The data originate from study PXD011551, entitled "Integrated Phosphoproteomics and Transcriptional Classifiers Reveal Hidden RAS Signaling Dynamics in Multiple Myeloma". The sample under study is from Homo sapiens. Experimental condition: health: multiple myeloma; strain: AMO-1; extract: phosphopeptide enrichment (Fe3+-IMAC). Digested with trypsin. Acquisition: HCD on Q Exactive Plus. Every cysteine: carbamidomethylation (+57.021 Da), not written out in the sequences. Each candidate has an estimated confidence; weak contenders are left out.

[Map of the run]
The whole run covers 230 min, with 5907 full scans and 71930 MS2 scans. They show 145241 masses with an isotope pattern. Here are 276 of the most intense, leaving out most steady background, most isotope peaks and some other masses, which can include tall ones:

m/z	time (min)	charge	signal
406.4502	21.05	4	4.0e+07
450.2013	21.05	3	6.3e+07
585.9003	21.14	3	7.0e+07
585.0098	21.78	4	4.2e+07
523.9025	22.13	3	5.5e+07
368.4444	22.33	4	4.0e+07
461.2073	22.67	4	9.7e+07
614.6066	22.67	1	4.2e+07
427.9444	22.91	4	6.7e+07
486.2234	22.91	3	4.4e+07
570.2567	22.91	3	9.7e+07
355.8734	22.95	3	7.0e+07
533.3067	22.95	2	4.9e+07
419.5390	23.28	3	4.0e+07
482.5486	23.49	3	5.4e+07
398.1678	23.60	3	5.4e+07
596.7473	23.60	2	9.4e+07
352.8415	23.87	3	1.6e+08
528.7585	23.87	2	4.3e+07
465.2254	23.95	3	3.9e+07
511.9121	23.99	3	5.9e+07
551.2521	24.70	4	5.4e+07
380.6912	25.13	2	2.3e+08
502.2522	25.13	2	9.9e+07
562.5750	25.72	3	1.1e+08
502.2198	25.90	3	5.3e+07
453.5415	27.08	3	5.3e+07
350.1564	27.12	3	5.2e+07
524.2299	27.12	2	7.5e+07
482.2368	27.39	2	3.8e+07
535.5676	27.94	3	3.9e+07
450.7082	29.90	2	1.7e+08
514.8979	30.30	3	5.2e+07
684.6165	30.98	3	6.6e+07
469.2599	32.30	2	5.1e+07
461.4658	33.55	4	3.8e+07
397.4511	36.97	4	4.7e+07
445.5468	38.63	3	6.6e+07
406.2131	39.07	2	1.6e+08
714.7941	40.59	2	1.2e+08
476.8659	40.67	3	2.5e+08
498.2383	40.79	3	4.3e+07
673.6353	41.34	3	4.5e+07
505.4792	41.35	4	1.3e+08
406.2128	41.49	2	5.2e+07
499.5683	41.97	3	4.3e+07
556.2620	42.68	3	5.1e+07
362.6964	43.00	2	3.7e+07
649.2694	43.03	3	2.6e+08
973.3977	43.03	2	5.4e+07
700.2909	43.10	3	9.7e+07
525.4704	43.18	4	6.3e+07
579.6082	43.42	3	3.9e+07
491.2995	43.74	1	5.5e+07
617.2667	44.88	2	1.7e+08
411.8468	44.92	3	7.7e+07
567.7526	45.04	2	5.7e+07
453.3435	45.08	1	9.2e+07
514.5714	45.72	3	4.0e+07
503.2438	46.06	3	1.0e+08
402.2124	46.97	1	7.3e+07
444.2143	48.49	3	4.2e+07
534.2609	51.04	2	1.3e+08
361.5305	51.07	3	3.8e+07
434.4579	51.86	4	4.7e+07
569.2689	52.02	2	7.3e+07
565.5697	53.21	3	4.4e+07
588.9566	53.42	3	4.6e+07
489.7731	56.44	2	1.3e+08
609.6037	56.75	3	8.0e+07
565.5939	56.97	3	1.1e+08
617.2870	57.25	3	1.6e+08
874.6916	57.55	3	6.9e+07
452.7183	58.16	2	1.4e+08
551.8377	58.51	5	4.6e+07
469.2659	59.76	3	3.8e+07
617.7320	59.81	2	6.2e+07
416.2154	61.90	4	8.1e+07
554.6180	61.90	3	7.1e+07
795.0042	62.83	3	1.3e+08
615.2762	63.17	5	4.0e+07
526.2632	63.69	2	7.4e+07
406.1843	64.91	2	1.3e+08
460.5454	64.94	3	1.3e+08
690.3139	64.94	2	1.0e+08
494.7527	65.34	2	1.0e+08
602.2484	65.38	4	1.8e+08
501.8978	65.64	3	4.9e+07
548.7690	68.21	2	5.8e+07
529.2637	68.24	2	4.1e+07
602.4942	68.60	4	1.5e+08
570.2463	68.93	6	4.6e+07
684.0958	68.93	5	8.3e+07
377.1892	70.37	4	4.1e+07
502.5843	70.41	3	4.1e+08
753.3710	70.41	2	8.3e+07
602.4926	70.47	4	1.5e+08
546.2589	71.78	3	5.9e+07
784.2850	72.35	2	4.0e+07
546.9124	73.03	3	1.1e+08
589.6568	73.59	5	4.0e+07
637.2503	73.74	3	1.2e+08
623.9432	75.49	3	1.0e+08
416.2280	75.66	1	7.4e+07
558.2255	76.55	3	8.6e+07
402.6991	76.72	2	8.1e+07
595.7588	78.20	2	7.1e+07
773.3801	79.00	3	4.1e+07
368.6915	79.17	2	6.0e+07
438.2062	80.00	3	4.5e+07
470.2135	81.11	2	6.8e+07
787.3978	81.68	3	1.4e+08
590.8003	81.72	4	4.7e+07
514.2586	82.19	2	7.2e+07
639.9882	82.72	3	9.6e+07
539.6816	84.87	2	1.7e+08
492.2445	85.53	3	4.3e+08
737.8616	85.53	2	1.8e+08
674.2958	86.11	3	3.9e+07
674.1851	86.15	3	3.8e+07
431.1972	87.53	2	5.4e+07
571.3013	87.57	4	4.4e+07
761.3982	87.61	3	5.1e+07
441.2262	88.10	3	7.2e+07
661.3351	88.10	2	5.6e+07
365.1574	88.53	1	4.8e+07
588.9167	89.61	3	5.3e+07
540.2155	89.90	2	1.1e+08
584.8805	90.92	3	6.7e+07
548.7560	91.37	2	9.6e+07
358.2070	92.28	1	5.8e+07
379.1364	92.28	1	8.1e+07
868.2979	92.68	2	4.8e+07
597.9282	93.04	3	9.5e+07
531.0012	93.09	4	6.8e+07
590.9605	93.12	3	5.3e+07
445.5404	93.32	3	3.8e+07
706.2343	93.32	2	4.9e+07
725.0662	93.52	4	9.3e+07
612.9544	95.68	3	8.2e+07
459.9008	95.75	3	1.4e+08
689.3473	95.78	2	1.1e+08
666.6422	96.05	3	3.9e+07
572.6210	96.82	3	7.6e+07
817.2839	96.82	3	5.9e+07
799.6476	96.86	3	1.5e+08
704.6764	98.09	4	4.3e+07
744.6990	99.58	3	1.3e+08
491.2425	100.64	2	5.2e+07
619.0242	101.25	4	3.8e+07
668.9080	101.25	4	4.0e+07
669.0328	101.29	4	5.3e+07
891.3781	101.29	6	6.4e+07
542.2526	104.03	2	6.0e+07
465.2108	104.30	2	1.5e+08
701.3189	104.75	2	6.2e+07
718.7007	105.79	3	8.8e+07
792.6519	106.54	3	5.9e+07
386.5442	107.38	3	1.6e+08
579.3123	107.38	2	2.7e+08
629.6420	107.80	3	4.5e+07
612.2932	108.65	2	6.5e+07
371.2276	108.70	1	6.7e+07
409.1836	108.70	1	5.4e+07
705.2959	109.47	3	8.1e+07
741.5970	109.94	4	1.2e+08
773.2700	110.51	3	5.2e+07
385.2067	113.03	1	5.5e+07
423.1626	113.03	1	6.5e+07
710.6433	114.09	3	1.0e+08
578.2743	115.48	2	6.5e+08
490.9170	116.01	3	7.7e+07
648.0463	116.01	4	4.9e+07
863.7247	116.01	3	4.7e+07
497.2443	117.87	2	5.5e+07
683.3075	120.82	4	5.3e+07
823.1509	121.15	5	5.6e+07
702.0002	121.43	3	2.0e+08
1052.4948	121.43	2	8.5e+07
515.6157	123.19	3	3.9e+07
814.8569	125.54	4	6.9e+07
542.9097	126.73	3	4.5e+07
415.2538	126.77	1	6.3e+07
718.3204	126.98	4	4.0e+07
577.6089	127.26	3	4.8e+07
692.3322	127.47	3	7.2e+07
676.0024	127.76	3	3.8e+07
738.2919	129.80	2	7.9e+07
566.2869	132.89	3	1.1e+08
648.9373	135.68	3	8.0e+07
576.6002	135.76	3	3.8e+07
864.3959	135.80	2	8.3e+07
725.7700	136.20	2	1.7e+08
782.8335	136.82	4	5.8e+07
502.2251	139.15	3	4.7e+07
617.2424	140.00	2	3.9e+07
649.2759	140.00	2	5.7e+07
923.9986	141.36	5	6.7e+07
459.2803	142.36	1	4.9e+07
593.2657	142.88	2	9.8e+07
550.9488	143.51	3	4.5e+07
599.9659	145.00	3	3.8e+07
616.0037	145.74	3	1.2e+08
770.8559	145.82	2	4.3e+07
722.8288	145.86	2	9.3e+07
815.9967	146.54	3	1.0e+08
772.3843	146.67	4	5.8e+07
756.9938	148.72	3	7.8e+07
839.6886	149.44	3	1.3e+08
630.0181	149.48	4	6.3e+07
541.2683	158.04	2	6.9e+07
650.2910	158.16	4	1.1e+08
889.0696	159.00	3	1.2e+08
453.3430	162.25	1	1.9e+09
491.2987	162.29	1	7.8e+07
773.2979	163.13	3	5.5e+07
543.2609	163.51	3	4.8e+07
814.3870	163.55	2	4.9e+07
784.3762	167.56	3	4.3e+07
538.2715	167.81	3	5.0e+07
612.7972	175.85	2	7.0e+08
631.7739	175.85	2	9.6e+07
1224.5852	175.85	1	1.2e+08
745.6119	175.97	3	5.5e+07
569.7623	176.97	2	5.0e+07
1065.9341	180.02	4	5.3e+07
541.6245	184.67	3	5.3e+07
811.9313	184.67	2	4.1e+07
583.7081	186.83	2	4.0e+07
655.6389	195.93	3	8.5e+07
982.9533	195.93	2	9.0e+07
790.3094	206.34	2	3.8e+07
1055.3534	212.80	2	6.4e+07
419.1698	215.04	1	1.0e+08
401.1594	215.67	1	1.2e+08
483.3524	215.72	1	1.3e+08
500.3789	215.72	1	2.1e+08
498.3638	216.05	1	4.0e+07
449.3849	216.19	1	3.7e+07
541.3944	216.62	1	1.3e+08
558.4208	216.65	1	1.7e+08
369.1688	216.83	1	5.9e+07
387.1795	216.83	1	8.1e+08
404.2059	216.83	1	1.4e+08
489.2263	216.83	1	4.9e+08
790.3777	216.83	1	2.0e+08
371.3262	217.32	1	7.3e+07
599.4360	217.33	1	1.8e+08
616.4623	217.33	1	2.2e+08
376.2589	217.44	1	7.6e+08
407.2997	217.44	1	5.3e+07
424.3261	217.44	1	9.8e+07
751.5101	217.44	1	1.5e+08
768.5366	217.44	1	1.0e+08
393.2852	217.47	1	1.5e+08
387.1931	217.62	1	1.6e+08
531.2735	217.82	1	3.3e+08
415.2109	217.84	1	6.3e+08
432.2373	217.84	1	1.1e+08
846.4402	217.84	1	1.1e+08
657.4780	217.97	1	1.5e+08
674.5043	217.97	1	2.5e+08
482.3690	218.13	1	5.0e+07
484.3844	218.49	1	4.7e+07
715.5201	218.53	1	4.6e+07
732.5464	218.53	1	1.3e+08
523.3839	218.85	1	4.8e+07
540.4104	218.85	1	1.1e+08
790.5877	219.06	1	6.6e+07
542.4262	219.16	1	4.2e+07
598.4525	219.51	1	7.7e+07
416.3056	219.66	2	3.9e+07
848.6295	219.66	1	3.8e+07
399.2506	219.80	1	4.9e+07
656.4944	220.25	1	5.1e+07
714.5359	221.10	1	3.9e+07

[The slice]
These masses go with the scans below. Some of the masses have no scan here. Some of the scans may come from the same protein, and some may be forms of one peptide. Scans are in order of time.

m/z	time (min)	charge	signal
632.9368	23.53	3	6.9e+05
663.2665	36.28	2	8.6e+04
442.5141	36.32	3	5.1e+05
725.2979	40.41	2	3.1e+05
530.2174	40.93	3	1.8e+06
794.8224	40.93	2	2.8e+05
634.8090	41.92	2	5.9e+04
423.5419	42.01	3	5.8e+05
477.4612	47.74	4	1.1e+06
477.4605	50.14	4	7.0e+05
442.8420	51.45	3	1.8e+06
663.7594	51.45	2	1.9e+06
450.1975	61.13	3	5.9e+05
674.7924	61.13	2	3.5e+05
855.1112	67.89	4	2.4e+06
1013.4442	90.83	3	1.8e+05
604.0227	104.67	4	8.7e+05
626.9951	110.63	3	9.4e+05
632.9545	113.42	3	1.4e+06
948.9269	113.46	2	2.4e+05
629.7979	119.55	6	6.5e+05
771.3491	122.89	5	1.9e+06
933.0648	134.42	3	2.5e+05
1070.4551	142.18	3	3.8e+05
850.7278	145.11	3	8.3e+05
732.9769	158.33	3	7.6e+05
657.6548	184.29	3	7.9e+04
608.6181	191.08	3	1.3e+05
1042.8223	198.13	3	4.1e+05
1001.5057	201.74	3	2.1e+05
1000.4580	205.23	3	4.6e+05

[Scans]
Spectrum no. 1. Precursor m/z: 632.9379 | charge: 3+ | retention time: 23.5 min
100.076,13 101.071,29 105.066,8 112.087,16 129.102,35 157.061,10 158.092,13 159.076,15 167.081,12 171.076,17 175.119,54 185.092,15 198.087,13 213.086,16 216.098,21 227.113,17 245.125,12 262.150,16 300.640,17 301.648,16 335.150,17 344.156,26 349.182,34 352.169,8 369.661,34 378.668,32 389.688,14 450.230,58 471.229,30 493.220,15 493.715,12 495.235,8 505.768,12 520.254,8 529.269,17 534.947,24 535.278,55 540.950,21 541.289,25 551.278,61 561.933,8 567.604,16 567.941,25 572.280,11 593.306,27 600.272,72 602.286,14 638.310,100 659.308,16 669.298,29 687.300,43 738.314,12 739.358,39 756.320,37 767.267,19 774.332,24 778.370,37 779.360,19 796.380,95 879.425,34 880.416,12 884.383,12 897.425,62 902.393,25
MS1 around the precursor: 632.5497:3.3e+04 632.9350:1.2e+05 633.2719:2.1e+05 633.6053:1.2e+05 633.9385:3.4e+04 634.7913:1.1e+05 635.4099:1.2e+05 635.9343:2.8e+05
Marked peaks: [(175.119, "y1 +R"), (262.150, "y2 +S"), (349.182, "y3 +S"), (450.230, "y4 +T"), (551.278, "y5 +T"), (638.310, "y6 +S"), (739.358, "y7 +T"), (796.380, "y8 +G"), (897.425, "y9 +T"), (600.272, "y12(2+) +SSQ"), (158.092, "y1-NH3"), (245.125, "y2-NH3"), (778.370, "y8-H2O"), (389.688, "y8-H2O(2+)"), (227.113, "b2-NH3"), (471.229, "b5-H3PO4"), (300.640, "b6-H3PO4(2+)"), (687.300, "b7-H3PO4"), (767.267, "b7-H2O"), (344.156, "b7-H3PO4(2+)"), (774.332, "b8-H3PO4"), (902.393, "b9-H3PO4"), (159.076, "internal-TG"), (198.087, "internal-SQ-H2O"), (216.098, "internal-SQ"), (101.071, "imm(Q)"), (112.087, "imm(R-NH3)")]
Hits:
- SRTGS(+79.97)ESSQTGTSTTSSR: 60%
- SRT(+79.97)GSESSQTGTSTTSSR: 15%
- S(+79.97)RTGSESSQTGTSTTSSR: 10%
- SRTGSES(+79.97)SQTGTSTTSSR: 10%

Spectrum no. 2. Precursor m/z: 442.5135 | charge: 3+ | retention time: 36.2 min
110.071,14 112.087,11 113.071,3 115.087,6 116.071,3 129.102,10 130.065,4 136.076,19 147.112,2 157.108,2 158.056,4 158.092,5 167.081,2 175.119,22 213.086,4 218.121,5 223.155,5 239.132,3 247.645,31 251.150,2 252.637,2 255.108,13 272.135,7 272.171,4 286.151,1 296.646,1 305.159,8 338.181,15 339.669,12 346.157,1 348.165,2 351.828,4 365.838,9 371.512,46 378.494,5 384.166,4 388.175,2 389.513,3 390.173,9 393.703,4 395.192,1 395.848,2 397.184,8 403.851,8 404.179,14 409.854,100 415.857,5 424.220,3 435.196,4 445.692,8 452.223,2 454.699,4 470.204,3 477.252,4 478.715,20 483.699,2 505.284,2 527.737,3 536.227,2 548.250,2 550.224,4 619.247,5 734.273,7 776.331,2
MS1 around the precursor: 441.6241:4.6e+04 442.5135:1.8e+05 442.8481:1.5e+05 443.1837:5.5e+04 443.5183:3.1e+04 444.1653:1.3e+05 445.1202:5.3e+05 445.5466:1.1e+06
Marked peaks: [(175.119, "y1 +R"), (338.181, "y2 +Y"), (247.645, "y3(2+) +R"), (305.159, "y4(2+) +D"), (272.135, "b2 +DR"), (435.196, "b3 +Y"), (550.224, "b4 +D"), (157.108, "y1-H2O"), (158.092, "y1-NH3"), (477.252, "y3-NH3"), (239.132, "y3-NH3(2+)"), (296.646, "y4-NH3(2+)"), (339.669, "y5-H3PO4(2+)"), (397.184, "y6-H3PO4(2+)"), (478.715, "y7-H3PO4(2+)"), (255.108, "b2-NH3"), (619.247, "b5-H3PO4"), (734.273, "b6-H3PO4"), (445.692, "b7-H3PO4(2+)"), (409.854, "precursor-H3PO4(3+)"), (112.087, "imm(R-NH3)"), (136.076, "imm(Y)")]
Hits:
- DRYDS(+79.97)DRYR: 99%

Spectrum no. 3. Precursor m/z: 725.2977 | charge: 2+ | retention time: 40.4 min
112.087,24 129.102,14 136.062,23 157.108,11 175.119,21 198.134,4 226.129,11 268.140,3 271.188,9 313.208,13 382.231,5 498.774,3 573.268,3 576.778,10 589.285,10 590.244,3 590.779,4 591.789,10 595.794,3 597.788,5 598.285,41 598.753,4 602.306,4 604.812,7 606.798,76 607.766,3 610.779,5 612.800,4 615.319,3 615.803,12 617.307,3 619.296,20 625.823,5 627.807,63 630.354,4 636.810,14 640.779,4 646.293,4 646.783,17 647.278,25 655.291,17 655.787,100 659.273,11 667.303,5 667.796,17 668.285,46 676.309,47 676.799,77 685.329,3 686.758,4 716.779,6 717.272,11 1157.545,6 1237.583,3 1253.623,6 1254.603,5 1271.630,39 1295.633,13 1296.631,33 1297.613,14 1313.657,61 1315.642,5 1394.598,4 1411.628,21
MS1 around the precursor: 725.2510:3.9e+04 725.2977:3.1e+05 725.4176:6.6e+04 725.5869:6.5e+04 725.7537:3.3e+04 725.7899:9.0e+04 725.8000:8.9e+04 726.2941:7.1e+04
Marked peaks: no assignments
Hits: no reliable match

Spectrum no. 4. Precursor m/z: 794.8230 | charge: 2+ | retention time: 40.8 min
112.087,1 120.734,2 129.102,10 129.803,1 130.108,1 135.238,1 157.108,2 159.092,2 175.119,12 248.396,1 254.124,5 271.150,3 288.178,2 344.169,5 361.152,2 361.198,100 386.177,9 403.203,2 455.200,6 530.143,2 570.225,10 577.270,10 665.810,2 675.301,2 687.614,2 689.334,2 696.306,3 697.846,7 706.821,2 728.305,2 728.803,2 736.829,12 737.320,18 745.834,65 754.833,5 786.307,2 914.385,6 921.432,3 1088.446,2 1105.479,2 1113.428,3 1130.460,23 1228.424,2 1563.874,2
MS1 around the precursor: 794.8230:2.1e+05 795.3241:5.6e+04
Marked peaks: [(175.119, "y1 +R"), (361.198, "y2 +W"), (577.270, "y4 +TD"), (921.432, "y7 +KTD"), (271.150, "b2 +NR"), (386.177, "b3 +D"), (1113.428, "b9"), (157.108, "y1-H2O"), (344.169, "y2-NH3"), (1105.479, "y9-H3PO4"), (728.803, "y11-H2O(2+)"), (254.124, "b2-NH3"), (455.200, "b4-H3PO4"), (570.225, "b5-H3PO4"), (914.385, "b8-H3PO4"), (1130.460, "b10-H3PO4"), (745.834, "precursor-H3PO4(2+)"), (786.307, "precursor-NH3(2+)"), (112.087, "imm(R-NH3)"), (159.092, "imm(W)")]
Hits:
- NRDS(+79.97)DKTDTDWR: 99%

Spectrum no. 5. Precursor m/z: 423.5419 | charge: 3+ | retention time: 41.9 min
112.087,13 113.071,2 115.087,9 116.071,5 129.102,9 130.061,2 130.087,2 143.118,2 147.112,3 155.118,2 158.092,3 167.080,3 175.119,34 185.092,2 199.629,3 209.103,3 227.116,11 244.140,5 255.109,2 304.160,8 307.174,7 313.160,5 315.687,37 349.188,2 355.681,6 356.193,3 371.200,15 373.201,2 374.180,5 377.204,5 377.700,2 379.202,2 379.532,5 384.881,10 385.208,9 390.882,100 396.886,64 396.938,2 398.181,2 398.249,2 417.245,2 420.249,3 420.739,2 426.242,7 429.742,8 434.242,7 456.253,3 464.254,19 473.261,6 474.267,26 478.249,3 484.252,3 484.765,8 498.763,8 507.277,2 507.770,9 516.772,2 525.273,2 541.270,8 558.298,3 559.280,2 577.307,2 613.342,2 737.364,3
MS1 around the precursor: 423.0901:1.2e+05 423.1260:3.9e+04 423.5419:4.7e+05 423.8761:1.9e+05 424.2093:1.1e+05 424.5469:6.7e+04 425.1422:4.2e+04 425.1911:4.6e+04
Marked peaks: [(175.119, "y1 +R"), (304.160, "y2 +E"), (417.245, "y3 +L"), (474.267, "y4 +G"), (315.687, "y5(2+) +R"), (373.201, "y6(2+) +D"), (429.742, "y7(2+) +I"), (244.140, "b2 +SR"), (398.181, "b6(2+)"), (158.092, "y1-NH3"), (456.253, "y4-H2O"), (613.342, "y5-NH3"), (307.174, "y5-NH3(2+)"), (420.739, "y7-H2O(2+)"), (464.254, "y8-H3PO4(2+)"), (227.116, "b2-NH3"), (313.160, "b3-H3PO4"), (426.242, "b4-H3PO4"), (541.270, "b5-H3PO4"), (349.188, "b6-H3PO4(2+)"), (377.700, "b7-H3PO4(2+)"), (434.242, "b8-H3PO4(2+)"), (498.763, "b9-H3PO4(2+)"), (390.882, "precursor-H3PO4(3+)"), (112.087, "imm(R-NH3)")]
Hits:
- SRS(+79.97)IDRGLER: 99%

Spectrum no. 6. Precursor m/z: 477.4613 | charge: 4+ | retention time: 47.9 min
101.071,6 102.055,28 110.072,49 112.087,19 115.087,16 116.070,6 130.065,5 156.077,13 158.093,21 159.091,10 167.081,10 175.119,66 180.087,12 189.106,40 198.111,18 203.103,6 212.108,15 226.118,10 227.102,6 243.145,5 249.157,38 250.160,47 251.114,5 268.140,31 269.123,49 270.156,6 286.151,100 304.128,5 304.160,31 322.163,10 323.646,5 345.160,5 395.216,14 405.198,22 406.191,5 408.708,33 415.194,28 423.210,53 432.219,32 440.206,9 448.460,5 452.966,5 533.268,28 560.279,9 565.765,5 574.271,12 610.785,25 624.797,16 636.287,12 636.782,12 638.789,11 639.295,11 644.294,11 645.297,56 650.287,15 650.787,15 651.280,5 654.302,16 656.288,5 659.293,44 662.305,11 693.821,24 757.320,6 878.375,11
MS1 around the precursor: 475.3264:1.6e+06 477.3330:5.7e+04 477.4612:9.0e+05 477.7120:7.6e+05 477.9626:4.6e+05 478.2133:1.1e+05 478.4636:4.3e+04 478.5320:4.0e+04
Marked peaks: [(175.119, "y1 +R"), (304.160, "y2 +E"), (432.219, "y3 +Q"), (533.268, "y4 +T"), (662.305, "y5 +E"), (878.375, "y7 +SE"), (610.785, "y9(2+) +WR"), (286.151, "b2 +ER"), (423.210, "b3 +H"), (212.108, "b3(2+)"), (158.093, "y1-NH3"), (415.194, "y3-NH3"), (644.294, "y5-H2O"), (645.297, "y10-H3PO4(2+)"), (693.821, "y11-H3PO4(2+)"), (268.140, "b2-H2O"), (269.123, "b2-NH3"), (405.198, "b3-H2O"), (203.103, "b3-H2O(2+)"), (574.271, "b9-H3PO4(2+)"), (638.789, "b10-H3PO4(2+)"), (102.055, "a1"), (395.216, "a3"), (452.966, "precursor-H3PO4(4+)"), (101.071, "imm(Q)"), (110.072, "imm(H)"), (112.087, "imm(R-NH3)"), (159.091, "imm(W)"), (639.295, "b10-H3PO4(2+)+i")]
Hits:
- ERHPS(+79.97)WRSEETQER: 90%
- ERHPSWRS(+79.97)EETQER: 5%

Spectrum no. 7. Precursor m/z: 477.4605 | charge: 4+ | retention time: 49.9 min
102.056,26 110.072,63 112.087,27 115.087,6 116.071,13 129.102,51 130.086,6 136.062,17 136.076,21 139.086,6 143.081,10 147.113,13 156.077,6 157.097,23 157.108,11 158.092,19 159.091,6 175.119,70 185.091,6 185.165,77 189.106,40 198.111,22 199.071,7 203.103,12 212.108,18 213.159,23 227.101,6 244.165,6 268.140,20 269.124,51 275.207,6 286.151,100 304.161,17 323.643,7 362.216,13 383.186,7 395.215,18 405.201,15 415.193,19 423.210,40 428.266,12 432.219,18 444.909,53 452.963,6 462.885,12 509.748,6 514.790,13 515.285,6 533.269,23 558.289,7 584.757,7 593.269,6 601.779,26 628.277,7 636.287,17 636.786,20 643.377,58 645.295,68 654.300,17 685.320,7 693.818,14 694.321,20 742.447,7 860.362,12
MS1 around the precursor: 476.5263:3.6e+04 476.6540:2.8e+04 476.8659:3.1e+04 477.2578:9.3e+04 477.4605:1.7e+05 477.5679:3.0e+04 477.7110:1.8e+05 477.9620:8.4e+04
Same precursor as scan 6, but 2 min later. A modification may sit on another residue here, which would move the fragments between the two sites. Shared peaks include scan 6's b2, b3, b3(2+), y1, y2, y3 and y4.
Marked peaks: [(175.119, "y1 +R"), (304.161, "y2 +E"), (432.219, "y3 +Q"), (533.269, "y4 +T"), (593.269, "y13(3+)"), (286.151, "b2 +ER"), (423.210, "b3 +H"), (212.108, "b3(2+)"), (203.103, "b5(3+) +PS"), (157.108, "y1-H2O"), (158.092, "y1-NH3"), (415.193, "y3-NH3"), (601.779, "y9-H3PO4(2+)"), (693.818, "y11-H3PO4(2+)"), (268.140, "b2-H2O"), (269.124, "b2-NH3"), (405.201, "b3-H2O"), (509.748, "b8-H3PO4(2+)"), (102.056, "a1"), (395.215, "a3"), (452.963, "precursor-H3PO4(4+)"), (157.097, "internal-PS-CO"), (185.091, "internal-PS"), (110.072, "imm(H)"), (112.087, "imm(R-NH3)"), (159.091, "imm(W)"), (694.321, "y11-H3PO4(2+)+i")]
Hits:
- ERHPSWRS(+79.97)EETQER: 90%
- ERHPS(+79.97)WRSEETQER: 10%

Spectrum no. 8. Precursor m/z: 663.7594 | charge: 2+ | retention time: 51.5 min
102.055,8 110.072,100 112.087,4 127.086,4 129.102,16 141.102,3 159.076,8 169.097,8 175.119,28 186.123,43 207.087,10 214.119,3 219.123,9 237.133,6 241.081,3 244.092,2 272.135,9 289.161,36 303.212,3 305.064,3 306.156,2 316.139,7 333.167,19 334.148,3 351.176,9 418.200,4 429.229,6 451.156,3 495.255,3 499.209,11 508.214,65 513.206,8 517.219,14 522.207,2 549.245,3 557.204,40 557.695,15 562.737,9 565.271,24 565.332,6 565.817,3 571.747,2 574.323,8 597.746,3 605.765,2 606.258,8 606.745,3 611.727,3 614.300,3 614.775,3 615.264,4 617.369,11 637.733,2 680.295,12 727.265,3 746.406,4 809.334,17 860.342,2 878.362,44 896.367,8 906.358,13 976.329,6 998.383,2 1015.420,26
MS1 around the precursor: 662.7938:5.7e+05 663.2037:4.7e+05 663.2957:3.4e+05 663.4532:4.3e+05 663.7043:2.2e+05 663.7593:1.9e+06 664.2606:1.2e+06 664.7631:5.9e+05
Marked peaks: [(175.119, "y1 +R"), (289.161, "y2 +N"), (418.200, "y3 +E"), (565.271, "y4 +F"), (680.295, "y5 +D"), (809.334, "y6 +E"), (976.329, "y7 +S(+79.97)"), (557.204, "y8(2+) +H"), (606.745, "y9(2+) +V"), (214.119, "b2 +NV"), (351.176, "b3 +H"), (272.135, "y2-NH3"), (878.362, "y7-H3PO4"), (1015.420, "y8-H3PO4"), (508.214, "y8-H3PO4(2+)"), (333.167, "b3-H2O"), (334.148, "b3-NH3"), (549.245, "b5-H3PO4"), (186.123, "a2"), (614.775, "precursor-H3PO4(2+)"), (237.133, "internal-VH"), (244.092, "internal-EN"), (305.064, "internal-HS(+79.97)"), (102.055, "imm(E)"), (110.072, "imm(H)"), (112.087, "imm(R-NH3)")]
Hits:
- NVHS(+79.97)EDFENR: 99%

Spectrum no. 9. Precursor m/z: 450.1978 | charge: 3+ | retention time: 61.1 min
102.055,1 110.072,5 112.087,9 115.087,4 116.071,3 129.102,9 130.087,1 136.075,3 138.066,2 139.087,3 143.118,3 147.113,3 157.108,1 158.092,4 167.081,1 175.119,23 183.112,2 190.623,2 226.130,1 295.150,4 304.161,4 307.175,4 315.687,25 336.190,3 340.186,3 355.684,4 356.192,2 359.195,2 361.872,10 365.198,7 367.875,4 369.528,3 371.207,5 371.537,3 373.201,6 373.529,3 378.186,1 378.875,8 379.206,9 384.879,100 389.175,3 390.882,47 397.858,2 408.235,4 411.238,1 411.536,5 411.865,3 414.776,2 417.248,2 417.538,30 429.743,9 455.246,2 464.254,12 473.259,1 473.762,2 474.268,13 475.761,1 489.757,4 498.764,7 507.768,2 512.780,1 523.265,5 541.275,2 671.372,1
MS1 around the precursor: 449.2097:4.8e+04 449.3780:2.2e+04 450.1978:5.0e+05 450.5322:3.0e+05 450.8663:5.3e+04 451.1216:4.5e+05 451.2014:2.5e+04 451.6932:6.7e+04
Against scan 5, this peptide measures about 79.97 Da heavier. Recurring here: scan 5's y1, y2, y3, y4, y5(2+), y6(2+) and y7(2+).
Marked peaks: [(175.119, "y1 +R"), (304.161, "y2 +E"), (417.248, "y3 +L"), (474.268, "y4 +G"), (315.687, "y5(2+) +R"), (373.201, "y6(2+) +D"), (429.743, "y7(2+) +I"), (157.108, "y1-H2O"), (158.092, "y1-NH3"), (307.175, "y5-NH3(2+)"), (464.254, "y8-H3PO4(2+)"), (226.130, "b2-H3PO4"), (389.175, "b6-H3PO4(2+)"), (417.538, "precursor-H3PO4(3+)"), (102.055, "imm(E)"), (112.087, "imm(R-NH3)")]
Hits:
- S(+79.97)RS(+79.97)IDRGLER: 99%

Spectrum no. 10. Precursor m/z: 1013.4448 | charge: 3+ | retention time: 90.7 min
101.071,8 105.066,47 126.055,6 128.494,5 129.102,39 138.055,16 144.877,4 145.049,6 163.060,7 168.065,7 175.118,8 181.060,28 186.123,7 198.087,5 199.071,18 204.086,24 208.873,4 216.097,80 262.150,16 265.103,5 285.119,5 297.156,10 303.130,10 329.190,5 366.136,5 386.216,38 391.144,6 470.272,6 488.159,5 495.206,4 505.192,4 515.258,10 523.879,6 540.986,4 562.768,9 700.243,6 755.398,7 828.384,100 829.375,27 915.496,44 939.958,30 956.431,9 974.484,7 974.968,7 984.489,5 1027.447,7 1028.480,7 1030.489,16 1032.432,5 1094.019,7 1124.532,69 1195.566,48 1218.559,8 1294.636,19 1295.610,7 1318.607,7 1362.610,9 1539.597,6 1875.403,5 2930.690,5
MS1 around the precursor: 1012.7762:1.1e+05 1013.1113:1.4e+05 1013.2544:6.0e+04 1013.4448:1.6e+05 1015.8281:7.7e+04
Marked peaks: [(175.118, "y1 +R"), (329.190, "y3 +PG"), (386.216, "y4 +G"), (515.258, "y5 +E"), (828.384, "y8 +PSE"), (956.431, "y9 +Q"), (1124.532, "y11 +PA"), (562.768, "y11(2+)"), (1195.566, "y12 +A"), (1294.636, "y13 +V"), (939.958, "y20(2+)"), (216.097, "b2 +SQ"), (303.130, "b3 +S"), (505.192, "b5 +SD"), (974.484, "y21-H3PO4(2+)"), (1318.607, "y27-H3PO4(2+)"), (198.087, "b2-H2O"), (199.071, "b2-NH3"), (285.119, "b3-H2O"), (488.159, "b5-NH3"), (1032.432, "b21-NH3(2+)"), (186.123, "internal-GK"), (297.156, "internal-PAQ"), (391.144, "internal-SSDT"), (101.071, "imm(Q)")]
Hits:
- SQSSDTEQQS(+79.97)PTSGGGKVAPAQPSEEGPGR picked at isotope +2: 85%

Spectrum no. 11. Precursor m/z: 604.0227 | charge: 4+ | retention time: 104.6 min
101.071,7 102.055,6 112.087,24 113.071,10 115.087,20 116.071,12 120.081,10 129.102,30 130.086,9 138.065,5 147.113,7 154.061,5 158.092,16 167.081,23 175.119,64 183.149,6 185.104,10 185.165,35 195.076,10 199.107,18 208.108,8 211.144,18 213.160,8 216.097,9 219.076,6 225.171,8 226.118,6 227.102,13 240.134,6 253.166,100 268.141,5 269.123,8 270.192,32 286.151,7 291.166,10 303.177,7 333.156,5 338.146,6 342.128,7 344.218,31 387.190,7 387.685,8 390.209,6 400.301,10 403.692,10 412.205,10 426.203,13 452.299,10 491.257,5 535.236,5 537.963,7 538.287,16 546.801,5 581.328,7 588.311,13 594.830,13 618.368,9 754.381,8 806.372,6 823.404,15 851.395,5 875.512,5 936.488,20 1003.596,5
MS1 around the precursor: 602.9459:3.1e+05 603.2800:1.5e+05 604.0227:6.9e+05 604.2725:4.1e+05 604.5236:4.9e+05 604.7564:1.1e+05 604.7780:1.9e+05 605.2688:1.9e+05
Marked peaks: [(147.113, "y1 +K"), (291.166, "y3 +GS"), (535.236, "y5 +ED"), (213.160, "b2 +VI"), (129.102, "y1-H2O"), (130.086, "y1-NH3"), (387.190, "y7-H2O(2+)"), (387.685, "y7-NH3(2+)"), (185.165, "a2"), (101.071, "imm(Q)"), (102.055, "imm(E)")]
Hits:
- VIPEDAS(+79.97)ESEEKLDQKEDGSK: 30%
- VIPEDASES(+79.97)EEKLDQKEDGSK: 25%

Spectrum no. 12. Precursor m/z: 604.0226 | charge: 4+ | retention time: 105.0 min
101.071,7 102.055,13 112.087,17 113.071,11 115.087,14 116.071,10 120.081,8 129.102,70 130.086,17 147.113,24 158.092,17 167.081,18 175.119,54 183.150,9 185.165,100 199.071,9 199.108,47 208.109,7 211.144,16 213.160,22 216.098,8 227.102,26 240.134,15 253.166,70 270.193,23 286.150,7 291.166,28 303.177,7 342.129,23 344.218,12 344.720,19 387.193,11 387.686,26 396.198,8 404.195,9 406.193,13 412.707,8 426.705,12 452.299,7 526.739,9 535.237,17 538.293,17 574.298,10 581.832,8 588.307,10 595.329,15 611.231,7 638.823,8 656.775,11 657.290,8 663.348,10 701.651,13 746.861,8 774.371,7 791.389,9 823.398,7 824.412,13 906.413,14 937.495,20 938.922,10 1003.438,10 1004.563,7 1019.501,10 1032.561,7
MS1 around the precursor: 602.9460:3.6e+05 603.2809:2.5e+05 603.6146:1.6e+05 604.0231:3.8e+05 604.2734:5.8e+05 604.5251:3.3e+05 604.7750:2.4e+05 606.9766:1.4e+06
Marked peaks: [(147.113, "y1 +K"), (291.166, "y3 +GS"), (406.193, "y4 +D"), (535.237, "y5 +E"), (791.389, "y7 +QK"), (396.198, "y7(2+)"), (906.413, "y8 +D"), (1019.501, "y9 +L"), (574.298, "y10(2+) +K"), (638.823, "y11(2+) +E"), (746.861, "y13(2+) +SE"), (213.160, "b2 +VI"), (129.102, "y1-H2O"), (130.086, "y1-NH3"), (387.193, "y7-H2O(2+)"), (387.686, "y7-NH3(2+)"), (938.922, "y17-H3PO4(2+)"), (1003.438, "y18-H3PO4(2+)"), (185.165, "a2"), (342.129, "internal-PED"), (101.071, "imm(Q)"), (102.055, "imm(E)")]
Hits:
- VIPEDAS(+79.97)ESEEKLDQKEDGSK: 90%
- VIPEDASES(+79.97)EEKLDQKEDGSK: 5%

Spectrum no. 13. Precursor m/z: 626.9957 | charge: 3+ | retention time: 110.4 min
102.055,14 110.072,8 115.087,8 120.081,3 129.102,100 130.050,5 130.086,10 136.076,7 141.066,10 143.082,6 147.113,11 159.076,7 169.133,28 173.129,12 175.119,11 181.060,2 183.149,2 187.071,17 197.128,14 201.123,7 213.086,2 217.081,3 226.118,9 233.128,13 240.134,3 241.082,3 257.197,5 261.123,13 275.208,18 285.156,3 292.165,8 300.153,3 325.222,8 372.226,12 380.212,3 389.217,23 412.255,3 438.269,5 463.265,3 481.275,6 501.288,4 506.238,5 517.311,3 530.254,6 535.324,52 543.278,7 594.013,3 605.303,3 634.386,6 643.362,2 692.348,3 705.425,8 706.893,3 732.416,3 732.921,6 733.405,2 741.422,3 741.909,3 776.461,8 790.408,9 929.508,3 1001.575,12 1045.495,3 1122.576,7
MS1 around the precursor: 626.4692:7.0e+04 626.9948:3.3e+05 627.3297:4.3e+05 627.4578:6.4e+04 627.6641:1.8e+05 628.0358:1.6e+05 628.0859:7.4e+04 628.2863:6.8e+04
Marked peaks: [(147.113, "y1 +K"), (275.208, "y2 +K"), (438.269, "y3 +Y"), (535.324, "y4 +P"), (634.386, "y5 +V"), (705.425, "y6 +A"), (776.461, "y7 +A"), (1001.575, "y9 +PQ"), (501.288, "y9(2+)"), (692.348, "y12(2+) +KSS(+79.97)"), (790.408, "y14(2+) +PV"), (187.071, "b2 +AD"), (300.153, "b3 +I"), (129.102, "y1-H2O"), (130.086, "y1-NH3"), (257.197, "y2-H2O"), (517.311, "y4-H2O"), (643.362, "y12-H3PO4(2+)"), (741.422, "y14-H3PO4(2+)"), (159.076, "a2"), (325.222, "internal-PVK"), (389.217, "internal-PYK"), (412.255, "internal-PVKS"), (136.076, "imm(Y)")]
Hits:
- ADIPVKSS(+79.97)PQAAVPYKK: 75%
- ADIPVKS(+79.97)SPQAAVPYKK: 25%

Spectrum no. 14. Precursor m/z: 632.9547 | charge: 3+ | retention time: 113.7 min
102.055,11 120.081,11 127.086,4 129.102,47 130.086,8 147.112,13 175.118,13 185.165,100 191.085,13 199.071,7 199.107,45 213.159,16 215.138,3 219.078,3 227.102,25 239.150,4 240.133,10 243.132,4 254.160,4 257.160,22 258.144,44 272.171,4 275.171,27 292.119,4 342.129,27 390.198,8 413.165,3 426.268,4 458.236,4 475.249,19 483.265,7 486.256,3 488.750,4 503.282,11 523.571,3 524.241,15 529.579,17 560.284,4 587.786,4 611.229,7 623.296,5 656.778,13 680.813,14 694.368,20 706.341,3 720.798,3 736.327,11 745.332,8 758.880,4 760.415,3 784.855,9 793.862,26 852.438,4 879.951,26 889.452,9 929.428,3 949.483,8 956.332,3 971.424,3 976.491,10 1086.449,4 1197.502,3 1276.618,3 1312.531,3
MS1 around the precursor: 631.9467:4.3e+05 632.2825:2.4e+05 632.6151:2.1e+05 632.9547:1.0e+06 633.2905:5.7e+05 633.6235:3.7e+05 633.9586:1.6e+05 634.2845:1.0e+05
Compared with scan 12, the neutral mass is about 516.22 Da lighter. Recurring here: scan 12's b2 and y1. Moved by the same mass, divided by the ion's charge: that scan's y7 to 275.171 (y2 here), y8 to 390.198 (y3 here), y9 to 503.282 (y4 here), y13(2+) to 488.750 (y8(2+) here).
Marked peaks: [(147.112, "y1 +K"), (275.171, "y2 +Q"), (390.198, "y3 +D"), (503.282, "y4 +L"), (760.415, "y6 +EK"), (889.452, "y7 +E"), (976.491, "y8 +S"), (488.750, "y8(2+)"), (213.159, "b2 +VI"), (129.102, "y1-H2O"), (130.086, "y1-NH3"), (257.160, "y2-H2O"), (258.144, "y2-NH3"), (486.256, "y4-NH3"), (587.786, "y10-H3PO4(2+)"), (623.296, "y11-H3PO4(2+)"), (680.813, "y12-H3PO4(2+)"), (720.798, "y12-H2O(2+)"), (793.862, "y14-H3PO4(2+)"), (745.332, "b13-H2O(2+)"), (185.165, "a2"), (199.107, "internal-PE-CO"), (227.102, "internal-PE"), (342.129, "internal-PED"), (413.165, "internal-PEDA"), (102.055, "imm(E)")]
Hits:
- VIPEDAS(+79.97)ESEEKLDQK: 99%

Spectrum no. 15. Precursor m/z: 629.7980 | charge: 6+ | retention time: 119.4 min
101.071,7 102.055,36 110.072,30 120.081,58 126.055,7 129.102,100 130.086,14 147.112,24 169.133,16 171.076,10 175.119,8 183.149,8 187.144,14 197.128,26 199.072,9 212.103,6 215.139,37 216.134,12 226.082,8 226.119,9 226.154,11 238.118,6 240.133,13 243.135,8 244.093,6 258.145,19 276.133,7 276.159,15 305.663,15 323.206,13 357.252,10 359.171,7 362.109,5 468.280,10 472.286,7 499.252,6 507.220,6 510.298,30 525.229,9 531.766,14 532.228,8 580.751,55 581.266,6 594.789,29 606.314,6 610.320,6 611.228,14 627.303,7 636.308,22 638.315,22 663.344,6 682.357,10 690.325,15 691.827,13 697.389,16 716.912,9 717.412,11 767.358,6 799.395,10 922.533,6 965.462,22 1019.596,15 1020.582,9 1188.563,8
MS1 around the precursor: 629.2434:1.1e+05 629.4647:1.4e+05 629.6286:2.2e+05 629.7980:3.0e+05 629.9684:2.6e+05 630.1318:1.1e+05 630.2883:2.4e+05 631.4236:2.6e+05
Marked peaks: [(147.112, "y1 +K"), (357.252, "y3 +PL"), (697.389, "y6 +PDQ"), (922.533, "y8 +PK"), (1019.596, "y9 +P"), (510.298, "y9(2+)"), (716.912, "y13(2+)"), (606.314, "y16(3+) +CHS"), (129.102, "y1-H2O"), (130.086, "y1-NH3"), (468.280, "y4-NH3"), (199.072, "b2-H2O"), (102.055, "a1"), (323.206, "internal-KPP"), (663.344, "internal-PPKPDQ"), (101.071, "imm(Q)"), (110.072, "imm(H)"), (717.412, "y13(2+)+i")]
Hits:
- ESEKS(+79.97)LENETLNKEEDCHSPTSKPPKPDQPLK picked at isotope +2: 25%
- ES(+79.97)EKSLENETLNKEEDCHSPTSKPPKPDQPLK picked at isotope +2: 20%
- ESEKSLENETLNKEEDCHS(+79.97)PTSKPPKPDQPLK picked at isotope +2: 10%

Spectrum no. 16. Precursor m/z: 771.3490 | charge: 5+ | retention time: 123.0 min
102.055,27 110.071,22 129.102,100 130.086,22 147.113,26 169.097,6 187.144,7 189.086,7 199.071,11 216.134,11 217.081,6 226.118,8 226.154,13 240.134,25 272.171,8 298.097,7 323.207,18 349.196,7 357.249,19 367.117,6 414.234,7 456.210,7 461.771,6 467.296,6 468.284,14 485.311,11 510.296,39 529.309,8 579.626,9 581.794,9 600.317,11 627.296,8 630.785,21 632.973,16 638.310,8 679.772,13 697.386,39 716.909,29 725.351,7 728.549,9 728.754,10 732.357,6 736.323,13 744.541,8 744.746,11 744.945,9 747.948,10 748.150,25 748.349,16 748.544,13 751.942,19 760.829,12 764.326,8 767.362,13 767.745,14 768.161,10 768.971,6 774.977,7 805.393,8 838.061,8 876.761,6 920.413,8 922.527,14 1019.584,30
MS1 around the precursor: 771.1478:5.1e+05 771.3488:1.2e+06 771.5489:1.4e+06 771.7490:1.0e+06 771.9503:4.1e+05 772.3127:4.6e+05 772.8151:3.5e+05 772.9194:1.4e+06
Marked peaks: [(147.113, "y1 +K"), (357.249, "y3 +PL"), (485.311, "y4 +Q"), (697.386, "y6 +PD"), (349.196, "y6(2+)"), (922.527, "y8 +PK"), (461.771, "y8(2+)"), (1019.584, "y9 +P"), (510.296, "y9(2+)"), (716.909, "y13(2+)"), (579.626, "y15(3+) +HS(+79.97)"), (632.973, "y16(3+) +C"), (838.061, "y21(3+)"), (217.081, "b2 +ES"), (129.102, "y1-H2O"), (130.086, "y1-NH3"), (467.296, "y4-H2O"), (468.284, "y4-NH3"), (199.071, "b2-H2O"), (456.210, "b4-H2O"), (102.055, "a1"), (189.086, "a2"), (767.745, "precursor-NH3(5+)"), (216.134, "internal-SK"), (226.118, "internal-QP"), (226.154, "internal-KP"), (298.097, "internal-CH"), (323.207, "internal-KPP"), (414.234, "internal-PTSK"), (110.071, "imm(H)")]
Hits:
- ESEKS(+79.97)LENETLNKEEDCHS(+79.97)PTSKPPKPDQPLK picked at isotope +1: 45%
- ESEKSLENET(+79.97)LNKEEDCHS(+79.97)PTSKPPKPDQPLK picked at isotope +1: 15%
- ESEKS(+79.97)LENET(+79.97)LNKEEDCHSPTSKPPKPDQPLK picked at isotope +1: 10%
- ES(+79.97)EKSLENETLNKEEDCHS(+79.97)PTSKPPKPDQPLK picked at isotope +1: 5%

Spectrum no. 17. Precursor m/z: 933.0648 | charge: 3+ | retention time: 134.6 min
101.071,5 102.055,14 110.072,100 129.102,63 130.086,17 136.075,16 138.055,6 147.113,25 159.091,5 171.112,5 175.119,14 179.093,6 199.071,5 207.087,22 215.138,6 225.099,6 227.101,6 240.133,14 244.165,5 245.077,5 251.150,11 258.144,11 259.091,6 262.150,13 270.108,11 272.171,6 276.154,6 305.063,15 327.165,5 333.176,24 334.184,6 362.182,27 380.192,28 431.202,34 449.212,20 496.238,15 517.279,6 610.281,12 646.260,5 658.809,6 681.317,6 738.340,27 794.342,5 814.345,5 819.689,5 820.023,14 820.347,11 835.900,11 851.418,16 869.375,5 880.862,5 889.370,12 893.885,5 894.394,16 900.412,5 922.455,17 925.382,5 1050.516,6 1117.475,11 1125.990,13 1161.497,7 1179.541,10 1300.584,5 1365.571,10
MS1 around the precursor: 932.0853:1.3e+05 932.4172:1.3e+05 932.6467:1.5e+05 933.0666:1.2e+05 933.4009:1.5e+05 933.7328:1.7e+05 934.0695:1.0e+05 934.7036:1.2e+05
Marked peaks: [(147.113, "y1 +K"), (276.154, "y2 +E"), (333.176, "y3 +G"), (496.238, "y4 +Y"), (610.281, "y5 +N"), (681.317, "y6 +A"), (738.340, "y7 +G"), (851.418, "y8 +L"), (922.455, "y9 +A"), (1050.516, "y10 +Q"), (658.809, "y12(2+) +HE"), (869.375, "y16(2+)"), (1125.990, "y21(2+)"), (380.192, "b3 +ELH"), (129.102, "y1-H2O"), (130.086, "y1-NH3"), (258.144, "y2-H2O"), (1117.475, "y21-NH3(2+)"), (362.182, "b3-H2O"), (449.212, "b4-H3PO4"), (889.370, "b16-H3PO4(2+)"), (102.055, "a1"), (215.138, "a2"), (900.412, "precursor-H3PO4(3+)"), (171.112, "internal-LG"), (207.087, "internal-SH-H2O"), (225.099, "internal-SH"), (251.150, "internal-LH"), (305.063, "internal-HS(+79.97)"), (101.071, "imm(Q)"), (110.072, "imm(H)"), (136.075, "imm(Y)")]
Hits:
- ELHS(+79.97)PSSELSSCSHEQALGANYGEK: 95%

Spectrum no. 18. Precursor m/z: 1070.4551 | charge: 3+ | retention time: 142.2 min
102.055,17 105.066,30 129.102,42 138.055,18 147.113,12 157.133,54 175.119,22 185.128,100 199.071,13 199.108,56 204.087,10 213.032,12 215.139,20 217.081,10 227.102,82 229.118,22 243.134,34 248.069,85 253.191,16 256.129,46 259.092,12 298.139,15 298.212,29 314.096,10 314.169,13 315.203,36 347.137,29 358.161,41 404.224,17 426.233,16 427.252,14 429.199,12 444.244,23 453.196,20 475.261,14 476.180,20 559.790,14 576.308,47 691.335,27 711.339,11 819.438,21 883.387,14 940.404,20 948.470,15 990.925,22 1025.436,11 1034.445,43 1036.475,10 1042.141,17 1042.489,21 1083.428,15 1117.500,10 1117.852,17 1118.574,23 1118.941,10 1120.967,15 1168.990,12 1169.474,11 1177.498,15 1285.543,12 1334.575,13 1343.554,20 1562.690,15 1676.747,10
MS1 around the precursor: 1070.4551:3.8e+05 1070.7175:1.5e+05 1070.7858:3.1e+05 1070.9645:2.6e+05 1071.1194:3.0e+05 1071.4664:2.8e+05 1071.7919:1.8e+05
Marked peaks: [(175.119, "y1 +R"), (404.224, "y3 +TQ"), (475.261, "y4 +A"), (576.308, "y5 +T"), (691.335, "y6 +D"), (819.438, "y7 +K"), (948.470, "y8 +E"), (1118.574, "y10 +GL"), (559.790, "y10(2+)"), (711.339, "y13(2+) +SSE"), (1083.428, "y19(2+)"), (1118.941, "y20(2+) +A"), (1169.474, "y21(2+) +T"), (185.128, "b2 +LA"), (298.212, "b3 +L"), (427.252, "b4 +E"), (883.387, "y16-H3PO4(2+)"), (940.404, "y17-H3PO4(2+)"), (990.925, "y18-H3PO4(2+)"), (1034.445, "y19-H3PO4(2+)"), (1177.498, "y22-H3PO4(2+)"), (1285.543, "y24-H3PO4(2+)"), (157.133, "a2"), (314.169, "internal-ALE"), (358.161, "internal-LED"), (429.199, "internal-ALED"), (102.055, "imm(E)")]
Hits:
- LALEDSENTASTNCDS(+79.97)SSEGLEKDTATQR: 70%
- LALEDSENTASTNCDSS(+79.97)SEGLEKDTATQR: 15%
- LALEDSENTASTNCDSSS(+79.97)EGLEKDTATQR: 10%

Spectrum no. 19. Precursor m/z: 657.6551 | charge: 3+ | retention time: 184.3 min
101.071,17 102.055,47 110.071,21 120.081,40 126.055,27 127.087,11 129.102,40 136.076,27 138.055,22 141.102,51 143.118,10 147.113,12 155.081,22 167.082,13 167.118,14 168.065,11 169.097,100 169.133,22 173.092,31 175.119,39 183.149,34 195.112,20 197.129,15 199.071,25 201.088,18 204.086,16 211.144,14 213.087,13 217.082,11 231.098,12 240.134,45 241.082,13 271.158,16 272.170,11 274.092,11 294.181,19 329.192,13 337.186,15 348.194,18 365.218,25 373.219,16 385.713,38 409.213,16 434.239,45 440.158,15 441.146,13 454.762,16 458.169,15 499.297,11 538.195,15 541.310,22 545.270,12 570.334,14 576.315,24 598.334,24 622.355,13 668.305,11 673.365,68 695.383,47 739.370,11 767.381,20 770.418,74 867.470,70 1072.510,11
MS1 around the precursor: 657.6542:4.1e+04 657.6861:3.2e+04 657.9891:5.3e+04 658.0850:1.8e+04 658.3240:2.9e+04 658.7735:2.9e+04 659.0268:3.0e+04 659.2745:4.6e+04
Marked peaks: [(147.113, "y1 +K"), (294.181, "y2 +F"), (240.134, "y4(2+) +QG"), (576.315, "y5 +P"), (673.365, "y6 +P"), (337.186, "y6(2+)"), (770.418, "y7 +P"), (385.713, "y7(2+)"), (867.470, "y8 +P"), (434.239, "y8(2+)"), (129.102, "y1-H2O"), (458.169, "b4-H3PO4"), (668.305, "b6-H3PO4"), (767.381, "b7-H3PO4"), (101.071, "a1"), (102.055, "imm(E)"), (120.081, "imm(F)")]
Hits:
- QMS(+79.97)EPIVPAAPPPPQGFK: 99%

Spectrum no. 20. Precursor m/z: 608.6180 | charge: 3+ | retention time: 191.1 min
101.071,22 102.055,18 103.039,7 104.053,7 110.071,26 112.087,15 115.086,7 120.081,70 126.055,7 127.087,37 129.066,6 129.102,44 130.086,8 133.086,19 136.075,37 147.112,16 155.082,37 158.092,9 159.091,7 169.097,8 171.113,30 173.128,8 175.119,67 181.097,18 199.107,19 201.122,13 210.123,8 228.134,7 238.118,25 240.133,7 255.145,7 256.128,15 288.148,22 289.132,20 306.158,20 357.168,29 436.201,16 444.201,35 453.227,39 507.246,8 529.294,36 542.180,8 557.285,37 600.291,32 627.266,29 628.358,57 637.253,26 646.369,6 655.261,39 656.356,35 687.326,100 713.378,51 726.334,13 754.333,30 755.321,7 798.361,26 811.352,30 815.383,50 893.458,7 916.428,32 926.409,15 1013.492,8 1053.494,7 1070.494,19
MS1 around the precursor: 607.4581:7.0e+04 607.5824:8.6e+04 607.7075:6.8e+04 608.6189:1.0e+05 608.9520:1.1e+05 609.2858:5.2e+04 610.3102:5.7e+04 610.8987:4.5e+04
Marked peaks: [(175.119, "y1 +R"), (306.158, "y2 +M"), (453.227, "y3 +F"), (600.291, "y4 +F"), (687.326, "y5 +S"), (815.383, "y6 +Q"), (916.428, "y7 +T"), (1013.492, "y8 +P"), (507.246, "y8(2+)"), (1070.494, "y9 +G"), (288.148, "b2 +RM"), (542.180, "b4 +S(+79.97)S"), (655.261, "b5 +L"), (754.333, "b6 +V"), (811.352, "b7 +G"), (158.092, "y1-NH3"), (289.132, "y2-NH3"), (436.201, "y3-NH3"), (798.361, "y6-NH3"), (357.168, "b3-H3PO4"), (444.201, "b4-H3PO4"), (557.285, "b5-H3PO4"), (637.253, "b5-H2O"), (656.356, "b6-H3PO4"), (713.378, "b7-H3PO4"), (627.266, "a5"), (726.334, "a6"), (127.087, "internal-GP-CO"), (155.082, "internal-GP"), (171.113, "internal-PT-CO"), (173.128, "internal-SL-CO"), (181.097, "internal-PT-H2O"), (199.107, "internal-PT"), (201.122, "internal-SL"), (238.118, "internal-GPT-H2O"), (256.128, "internal-GPT"), (101.071, "imm(Q)"), (104.053, "imm(M)"), (112.087, "imm(R-NH3)"), (120.081, "imm(F)")]
Hits:
- RMS(+79.97)SLVGPTQSFFMR: 90%
- RMSS(+79.97)LVGPTQSFFMR: 5%

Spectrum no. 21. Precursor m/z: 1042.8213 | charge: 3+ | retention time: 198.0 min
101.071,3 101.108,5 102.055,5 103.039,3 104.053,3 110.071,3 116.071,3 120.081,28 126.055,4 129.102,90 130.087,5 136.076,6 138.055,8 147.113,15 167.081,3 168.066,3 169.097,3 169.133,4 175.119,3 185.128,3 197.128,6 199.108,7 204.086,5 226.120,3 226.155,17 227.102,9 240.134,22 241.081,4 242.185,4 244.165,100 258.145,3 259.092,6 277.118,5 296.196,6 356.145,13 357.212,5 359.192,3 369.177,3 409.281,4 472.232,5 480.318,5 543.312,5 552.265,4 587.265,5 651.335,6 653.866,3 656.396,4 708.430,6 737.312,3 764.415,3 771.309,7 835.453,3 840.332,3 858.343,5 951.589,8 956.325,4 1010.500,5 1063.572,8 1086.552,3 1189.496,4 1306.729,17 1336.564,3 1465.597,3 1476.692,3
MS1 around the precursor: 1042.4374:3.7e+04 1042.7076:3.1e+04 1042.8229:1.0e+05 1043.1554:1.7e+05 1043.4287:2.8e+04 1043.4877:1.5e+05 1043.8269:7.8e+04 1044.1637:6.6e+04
Marked peaks: [(147.113, "y1 +K"), (244.165, "y2 +P"), (359.192, "y3 +D"), (543.312, "y5 +AL"), (656.396, "y6 +L"), (951.589, "y9 +PVV"), (1306.729, "y12 +PEE"), (653.866, "y12(2+)"), (242.185, "b2 +KL"), (357.212, "b3 +D"), (587.265, "b5 +DD"), (956.325, "b8 +SDS(+79.97)"), (129.102, "y1-H2O"), (130.087, "y1-NH3"), (226.155, "y2-H2O"), (771.309, "b7-H2O"), (858.343, "b8-H3PO4"), (1189.496, "b11-H3PO4"), (1336.564, "b12-H3PO4"), (1465.597, "b13-H3PO4"), (101.108, "a1"), (169.133, "internal-PV-CO"), (185.128, "internal-LA"), (197.128, "internal-PV"), (199.108, "internal-PE-CO"), (227.102, "internal-PE"), (240.134, "internal-EK-H2O"), (241.081, "internal-EE-H2O"), (258.145, "internal-EK"), (259.092, "internal-EE"), (277.118, "internal-FE"), (296.196, "internal-PVV"), (356.145, "internal-PEE"), (409.281, "internal-PVVL"), (480.318, "internal-PVVLA"), (552.265, "internal-PEEPV"), (651.335, "internal-PEEPVV"), (737.312, "internal-PSFFEE"), (102.055, "imm(E)"), (120.081, "imm(F)")]
Hits:
- KLDDDSDS(+79.97)PSFFEEKPEEPVVLALDPK: 50%
- KLDDDS(+79.97)DSPSFFEEKPEEPVVLALDPK: 45%

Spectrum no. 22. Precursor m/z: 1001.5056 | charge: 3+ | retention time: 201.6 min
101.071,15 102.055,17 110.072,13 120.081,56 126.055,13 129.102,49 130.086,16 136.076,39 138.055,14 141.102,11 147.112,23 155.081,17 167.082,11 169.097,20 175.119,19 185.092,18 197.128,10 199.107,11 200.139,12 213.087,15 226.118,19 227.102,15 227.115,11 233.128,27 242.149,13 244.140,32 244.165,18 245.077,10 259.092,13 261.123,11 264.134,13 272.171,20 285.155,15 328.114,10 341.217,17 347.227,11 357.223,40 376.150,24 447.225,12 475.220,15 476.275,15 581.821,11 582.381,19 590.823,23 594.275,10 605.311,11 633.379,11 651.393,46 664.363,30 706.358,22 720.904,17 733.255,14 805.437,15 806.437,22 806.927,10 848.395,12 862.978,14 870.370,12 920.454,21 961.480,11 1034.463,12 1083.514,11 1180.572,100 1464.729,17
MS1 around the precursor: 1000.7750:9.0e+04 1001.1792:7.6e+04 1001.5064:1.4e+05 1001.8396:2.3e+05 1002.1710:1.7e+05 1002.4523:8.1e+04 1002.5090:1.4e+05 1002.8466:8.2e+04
Marked peaks: [(147.112, "y1 +K"), (347.227, "y3 +SI"), (476.275, "y4 +E"), (605.311, "y5 +E"), (706.358, "y6 +T"), (805.437, "y7 +V"), (920.454, "y8 +D"), (1083.514, "y9 +Y"), (1180.572, "y10 +P"), (1464.729, "y13 +GNL"), (244.140, "b2 +SR"), (357.223, "b3 +L"), (582.381, "b5 +PK"), (129.102, "y1-H2O"), (130.086, "y1-NH3"), (227.115, "b2-NH3"), (651.393, "b6-H3PO4"), (590.823, "b11-H3PO4(2+)"), (664.363, "b12-H3PO4(2+)"), (720.904, "b13-H3PO4(2+)"), (806.437, "b15-H3PO4(2+)"), (862.978, "b16-H3PO4(2+)"), (233.128, "internal-PY-CO"), (259.092, "internal-EE"), (261.123, "internal-PY"), (285.155, "internal-LGN"), (376.150, "internal-PYD"), (475.220, "internal-PYDV"), (102.055, "imm(E)"), (120.081, "imm(F)"), (136.076, "imm(Y)")]
Hits:
- SRLPKS(+79.97)PPYTAFLGNLPYDVTEESIK: 95%

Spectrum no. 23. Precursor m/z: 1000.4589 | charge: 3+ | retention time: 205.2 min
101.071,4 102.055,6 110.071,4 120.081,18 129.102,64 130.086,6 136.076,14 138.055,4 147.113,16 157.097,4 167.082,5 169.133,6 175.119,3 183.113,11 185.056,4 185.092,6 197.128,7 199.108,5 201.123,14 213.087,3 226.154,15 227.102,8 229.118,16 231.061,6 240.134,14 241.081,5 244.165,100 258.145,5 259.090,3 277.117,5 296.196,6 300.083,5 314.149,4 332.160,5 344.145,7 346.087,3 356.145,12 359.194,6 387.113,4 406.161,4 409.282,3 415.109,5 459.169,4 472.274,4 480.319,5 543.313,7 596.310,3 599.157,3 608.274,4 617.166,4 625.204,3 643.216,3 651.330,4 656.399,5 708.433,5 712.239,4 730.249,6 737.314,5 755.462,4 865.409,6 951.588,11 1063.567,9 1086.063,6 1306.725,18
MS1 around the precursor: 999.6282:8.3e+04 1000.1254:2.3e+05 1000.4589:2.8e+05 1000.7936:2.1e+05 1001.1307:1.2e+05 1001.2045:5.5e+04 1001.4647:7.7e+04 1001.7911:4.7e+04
Marked peaks: [(147.113, "y1 +K"), (244.165, "y2 +P"), (359.194, "y3 +D"), (472.274, "y4 +L"), (543.313, "y5 +A"), (656.399, "y6 +L"), (755.462, "y7 +V"), (951.588, "y9 +PV"), (1306.725, "y12 +PEE"), (1086.063, "y19(2+)"), (229.118, "b2 +LD"), (344.145, "b3 +D"), (459.169, "b4 +D"), (129.102, "y1-H2O"), (130.086, "y1-NH3"), (226.154, "y2-H2O"), (643.216, "b6-H2O"), (730.249, "b7-H3PO4"), (201.123, "a2"), (157.097, "internal-PS-CO"), (167.082, "internal-PS-H2O"), (169.133, "internal-PV-CO"), (185.092, "internal-PS"), (197.128, "internal-PV"), (199.108, "internal-PE-CO"), (213.087, "internal-DP"), (227.102, "internal-PE"), (231.061, "internal-DD"), (240.134, "internal-EK-H2O"), (241.081, "internal-EE-H2O"), (258.145, "internal-EK"), (259.090, "internal-EE"), (277.117, "internal-FE"), (296.196, "internal-PVV"), (314.149, "internal-PSF-H2O"), (332.160, "internal-PSF"), (346.087, "internal-DDD"), (356.145, "internal-PEE"), (406.161, "internal-FEE"), (409.282, "internal-PVVL"), (480.319, "internal-PVVLA"), (608.274, "internal-PSFFE"), (651.330, "internal-PEEPVV"), (737.314, "internal-PSFFEE"), (102.055, "imm(E)"), (120.081, "imm(F)")]
Hits:
- LDDDSDS(+79.97)PSFFEEKPEEPVVLALDPK picked at isotope +1: 75%
- LDDDS(+79.97)DSPSFFEEKPEEPVVLALDPK picked at isotope +1: 20%

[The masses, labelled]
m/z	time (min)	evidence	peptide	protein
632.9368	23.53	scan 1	SRTGS(+79.97)ESSQTGTSTTSSR (site uncertain)	EIF4B
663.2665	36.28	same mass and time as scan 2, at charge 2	DRYDS(+79.97)DRYR	EIF4B
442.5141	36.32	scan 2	DRYDS(+79.97)DRYR	EIF4B
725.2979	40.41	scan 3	no label	-
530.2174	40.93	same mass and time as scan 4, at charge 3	NRDS(+79.97)DKTDTDWR	EIF4B
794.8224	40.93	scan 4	NRDS(+79.97)DKTDTDWR	EIF4B
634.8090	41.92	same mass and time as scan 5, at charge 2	SRS(+79.97)IDRGLER	PRPF38B
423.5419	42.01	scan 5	SRS(+79.97)IDRGLER	PRPF38B
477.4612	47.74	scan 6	ERHPS(+79.97)WRSEETQER (site uncertain)	EIF4B
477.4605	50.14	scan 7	ERHPSWRS(+79.97)EETQER (site uncertain)	EIF4B
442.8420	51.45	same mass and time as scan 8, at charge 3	NVHS(+79.97)EDFENR	ADNP
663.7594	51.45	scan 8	NVHS(+79.97)EDFENR	ADNP
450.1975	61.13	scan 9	S(+79.97)RS(+79.97)IDRGLER	PRPF38B
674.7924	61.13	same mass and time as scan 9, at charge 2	S(+79.97)RS(+79.97)IDRGLER	PRPF38B
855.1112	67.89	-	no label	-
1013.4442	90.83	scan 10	SQSSDTEQQS(+79.97)PTSGGGKVAPAQPSEEGPGR picked at isotope +2	EIF4B
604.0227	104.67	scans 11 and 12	VIPEDAS(+79.97)ESEEKLDQKEDGSK (site uncertain)	ADNP
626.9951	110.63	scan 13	ADIPVKSS(+79.97)PQAAVPYKK (site uncertain)	ADNP
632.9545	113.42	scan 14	VIPEDAS(+79.97)ESEEKLDQK	ADNP
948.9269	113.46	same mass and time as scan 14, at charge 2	VIPEDAS(+79.97)ESEEKLDQK	ADNP
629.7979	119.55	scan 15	ESEKS(+79.97)LENETLNKEEDCHSPTSKPPKPDQPLK picked at isotope +2 (only a guess)	EIF4B, if the peptide is right
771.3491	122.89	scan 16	ESEKS(+79.97)LENETLNKEEDCHS(+79.97)PTSKPPKPDQPLK picked at isotope +1 (only a guess)	EIF4B, if the peptide is right
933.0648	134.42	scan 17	ELHS(+79.97)PSSELSSCSHEQALGANYGEK	ETV5
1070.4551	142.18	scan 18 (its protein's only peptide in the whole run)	LALEDSENTASTNCDS(+79.97)SSEGLEKDTATQR (site uncertain)	C5orf22 (rests on one peptide)
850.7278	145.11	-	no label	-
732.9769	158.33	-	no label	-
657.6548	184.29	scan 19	QMS(+79.97)EPIVPAAPPPPQGFK	ETV5
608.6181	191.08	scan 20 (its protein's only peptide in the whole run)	RMS(+79.97)SLVGPTQSFFMR (site uncertain)	MS4A1 (rests on one peptide)
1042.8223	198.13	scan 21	KLDDDSDS(+79.97)PSFFEEKPEEPVVLALDPK (site uncertain)	ADNP
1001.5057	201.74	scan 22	SRLPKS(+79.97)PPYTAFLGNLPYDVTEESIK	EIF4B
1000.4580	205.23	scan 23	LDDDSDS(+79.97)PSFFEEKPEEPVVLALDPK picked at isotope +1 (site uncertain)	ADNP

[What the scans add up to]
- Scans 1, 2, 4, 6, 7, 10 and 22: 6 peptides of Eukaryotic translation initiation factor 4B (EIF4B, P23588). These scans cover residues 88-113, 189-200, 226-234, 402-415, 418-435 and 495-524 of its 611 residues. Scans 15 and 16 may belong here too.
- Scans 8, 12, 13, 14, 21 and 23: 6 peptides of Activity-dependent neuroprotector homeobox protein (ADNP, Q9H2P0). These scans cover residues 95-104, 601-617, 731-757 and 915-935 of its 1102 residues. Scan 11 may belong here too.
- Scans 17 and 19: 2 peptides of ETS translocation variant 5 (ETV5, P41161). These scans cover residues 91-115 and 246-263 of its 510 residues.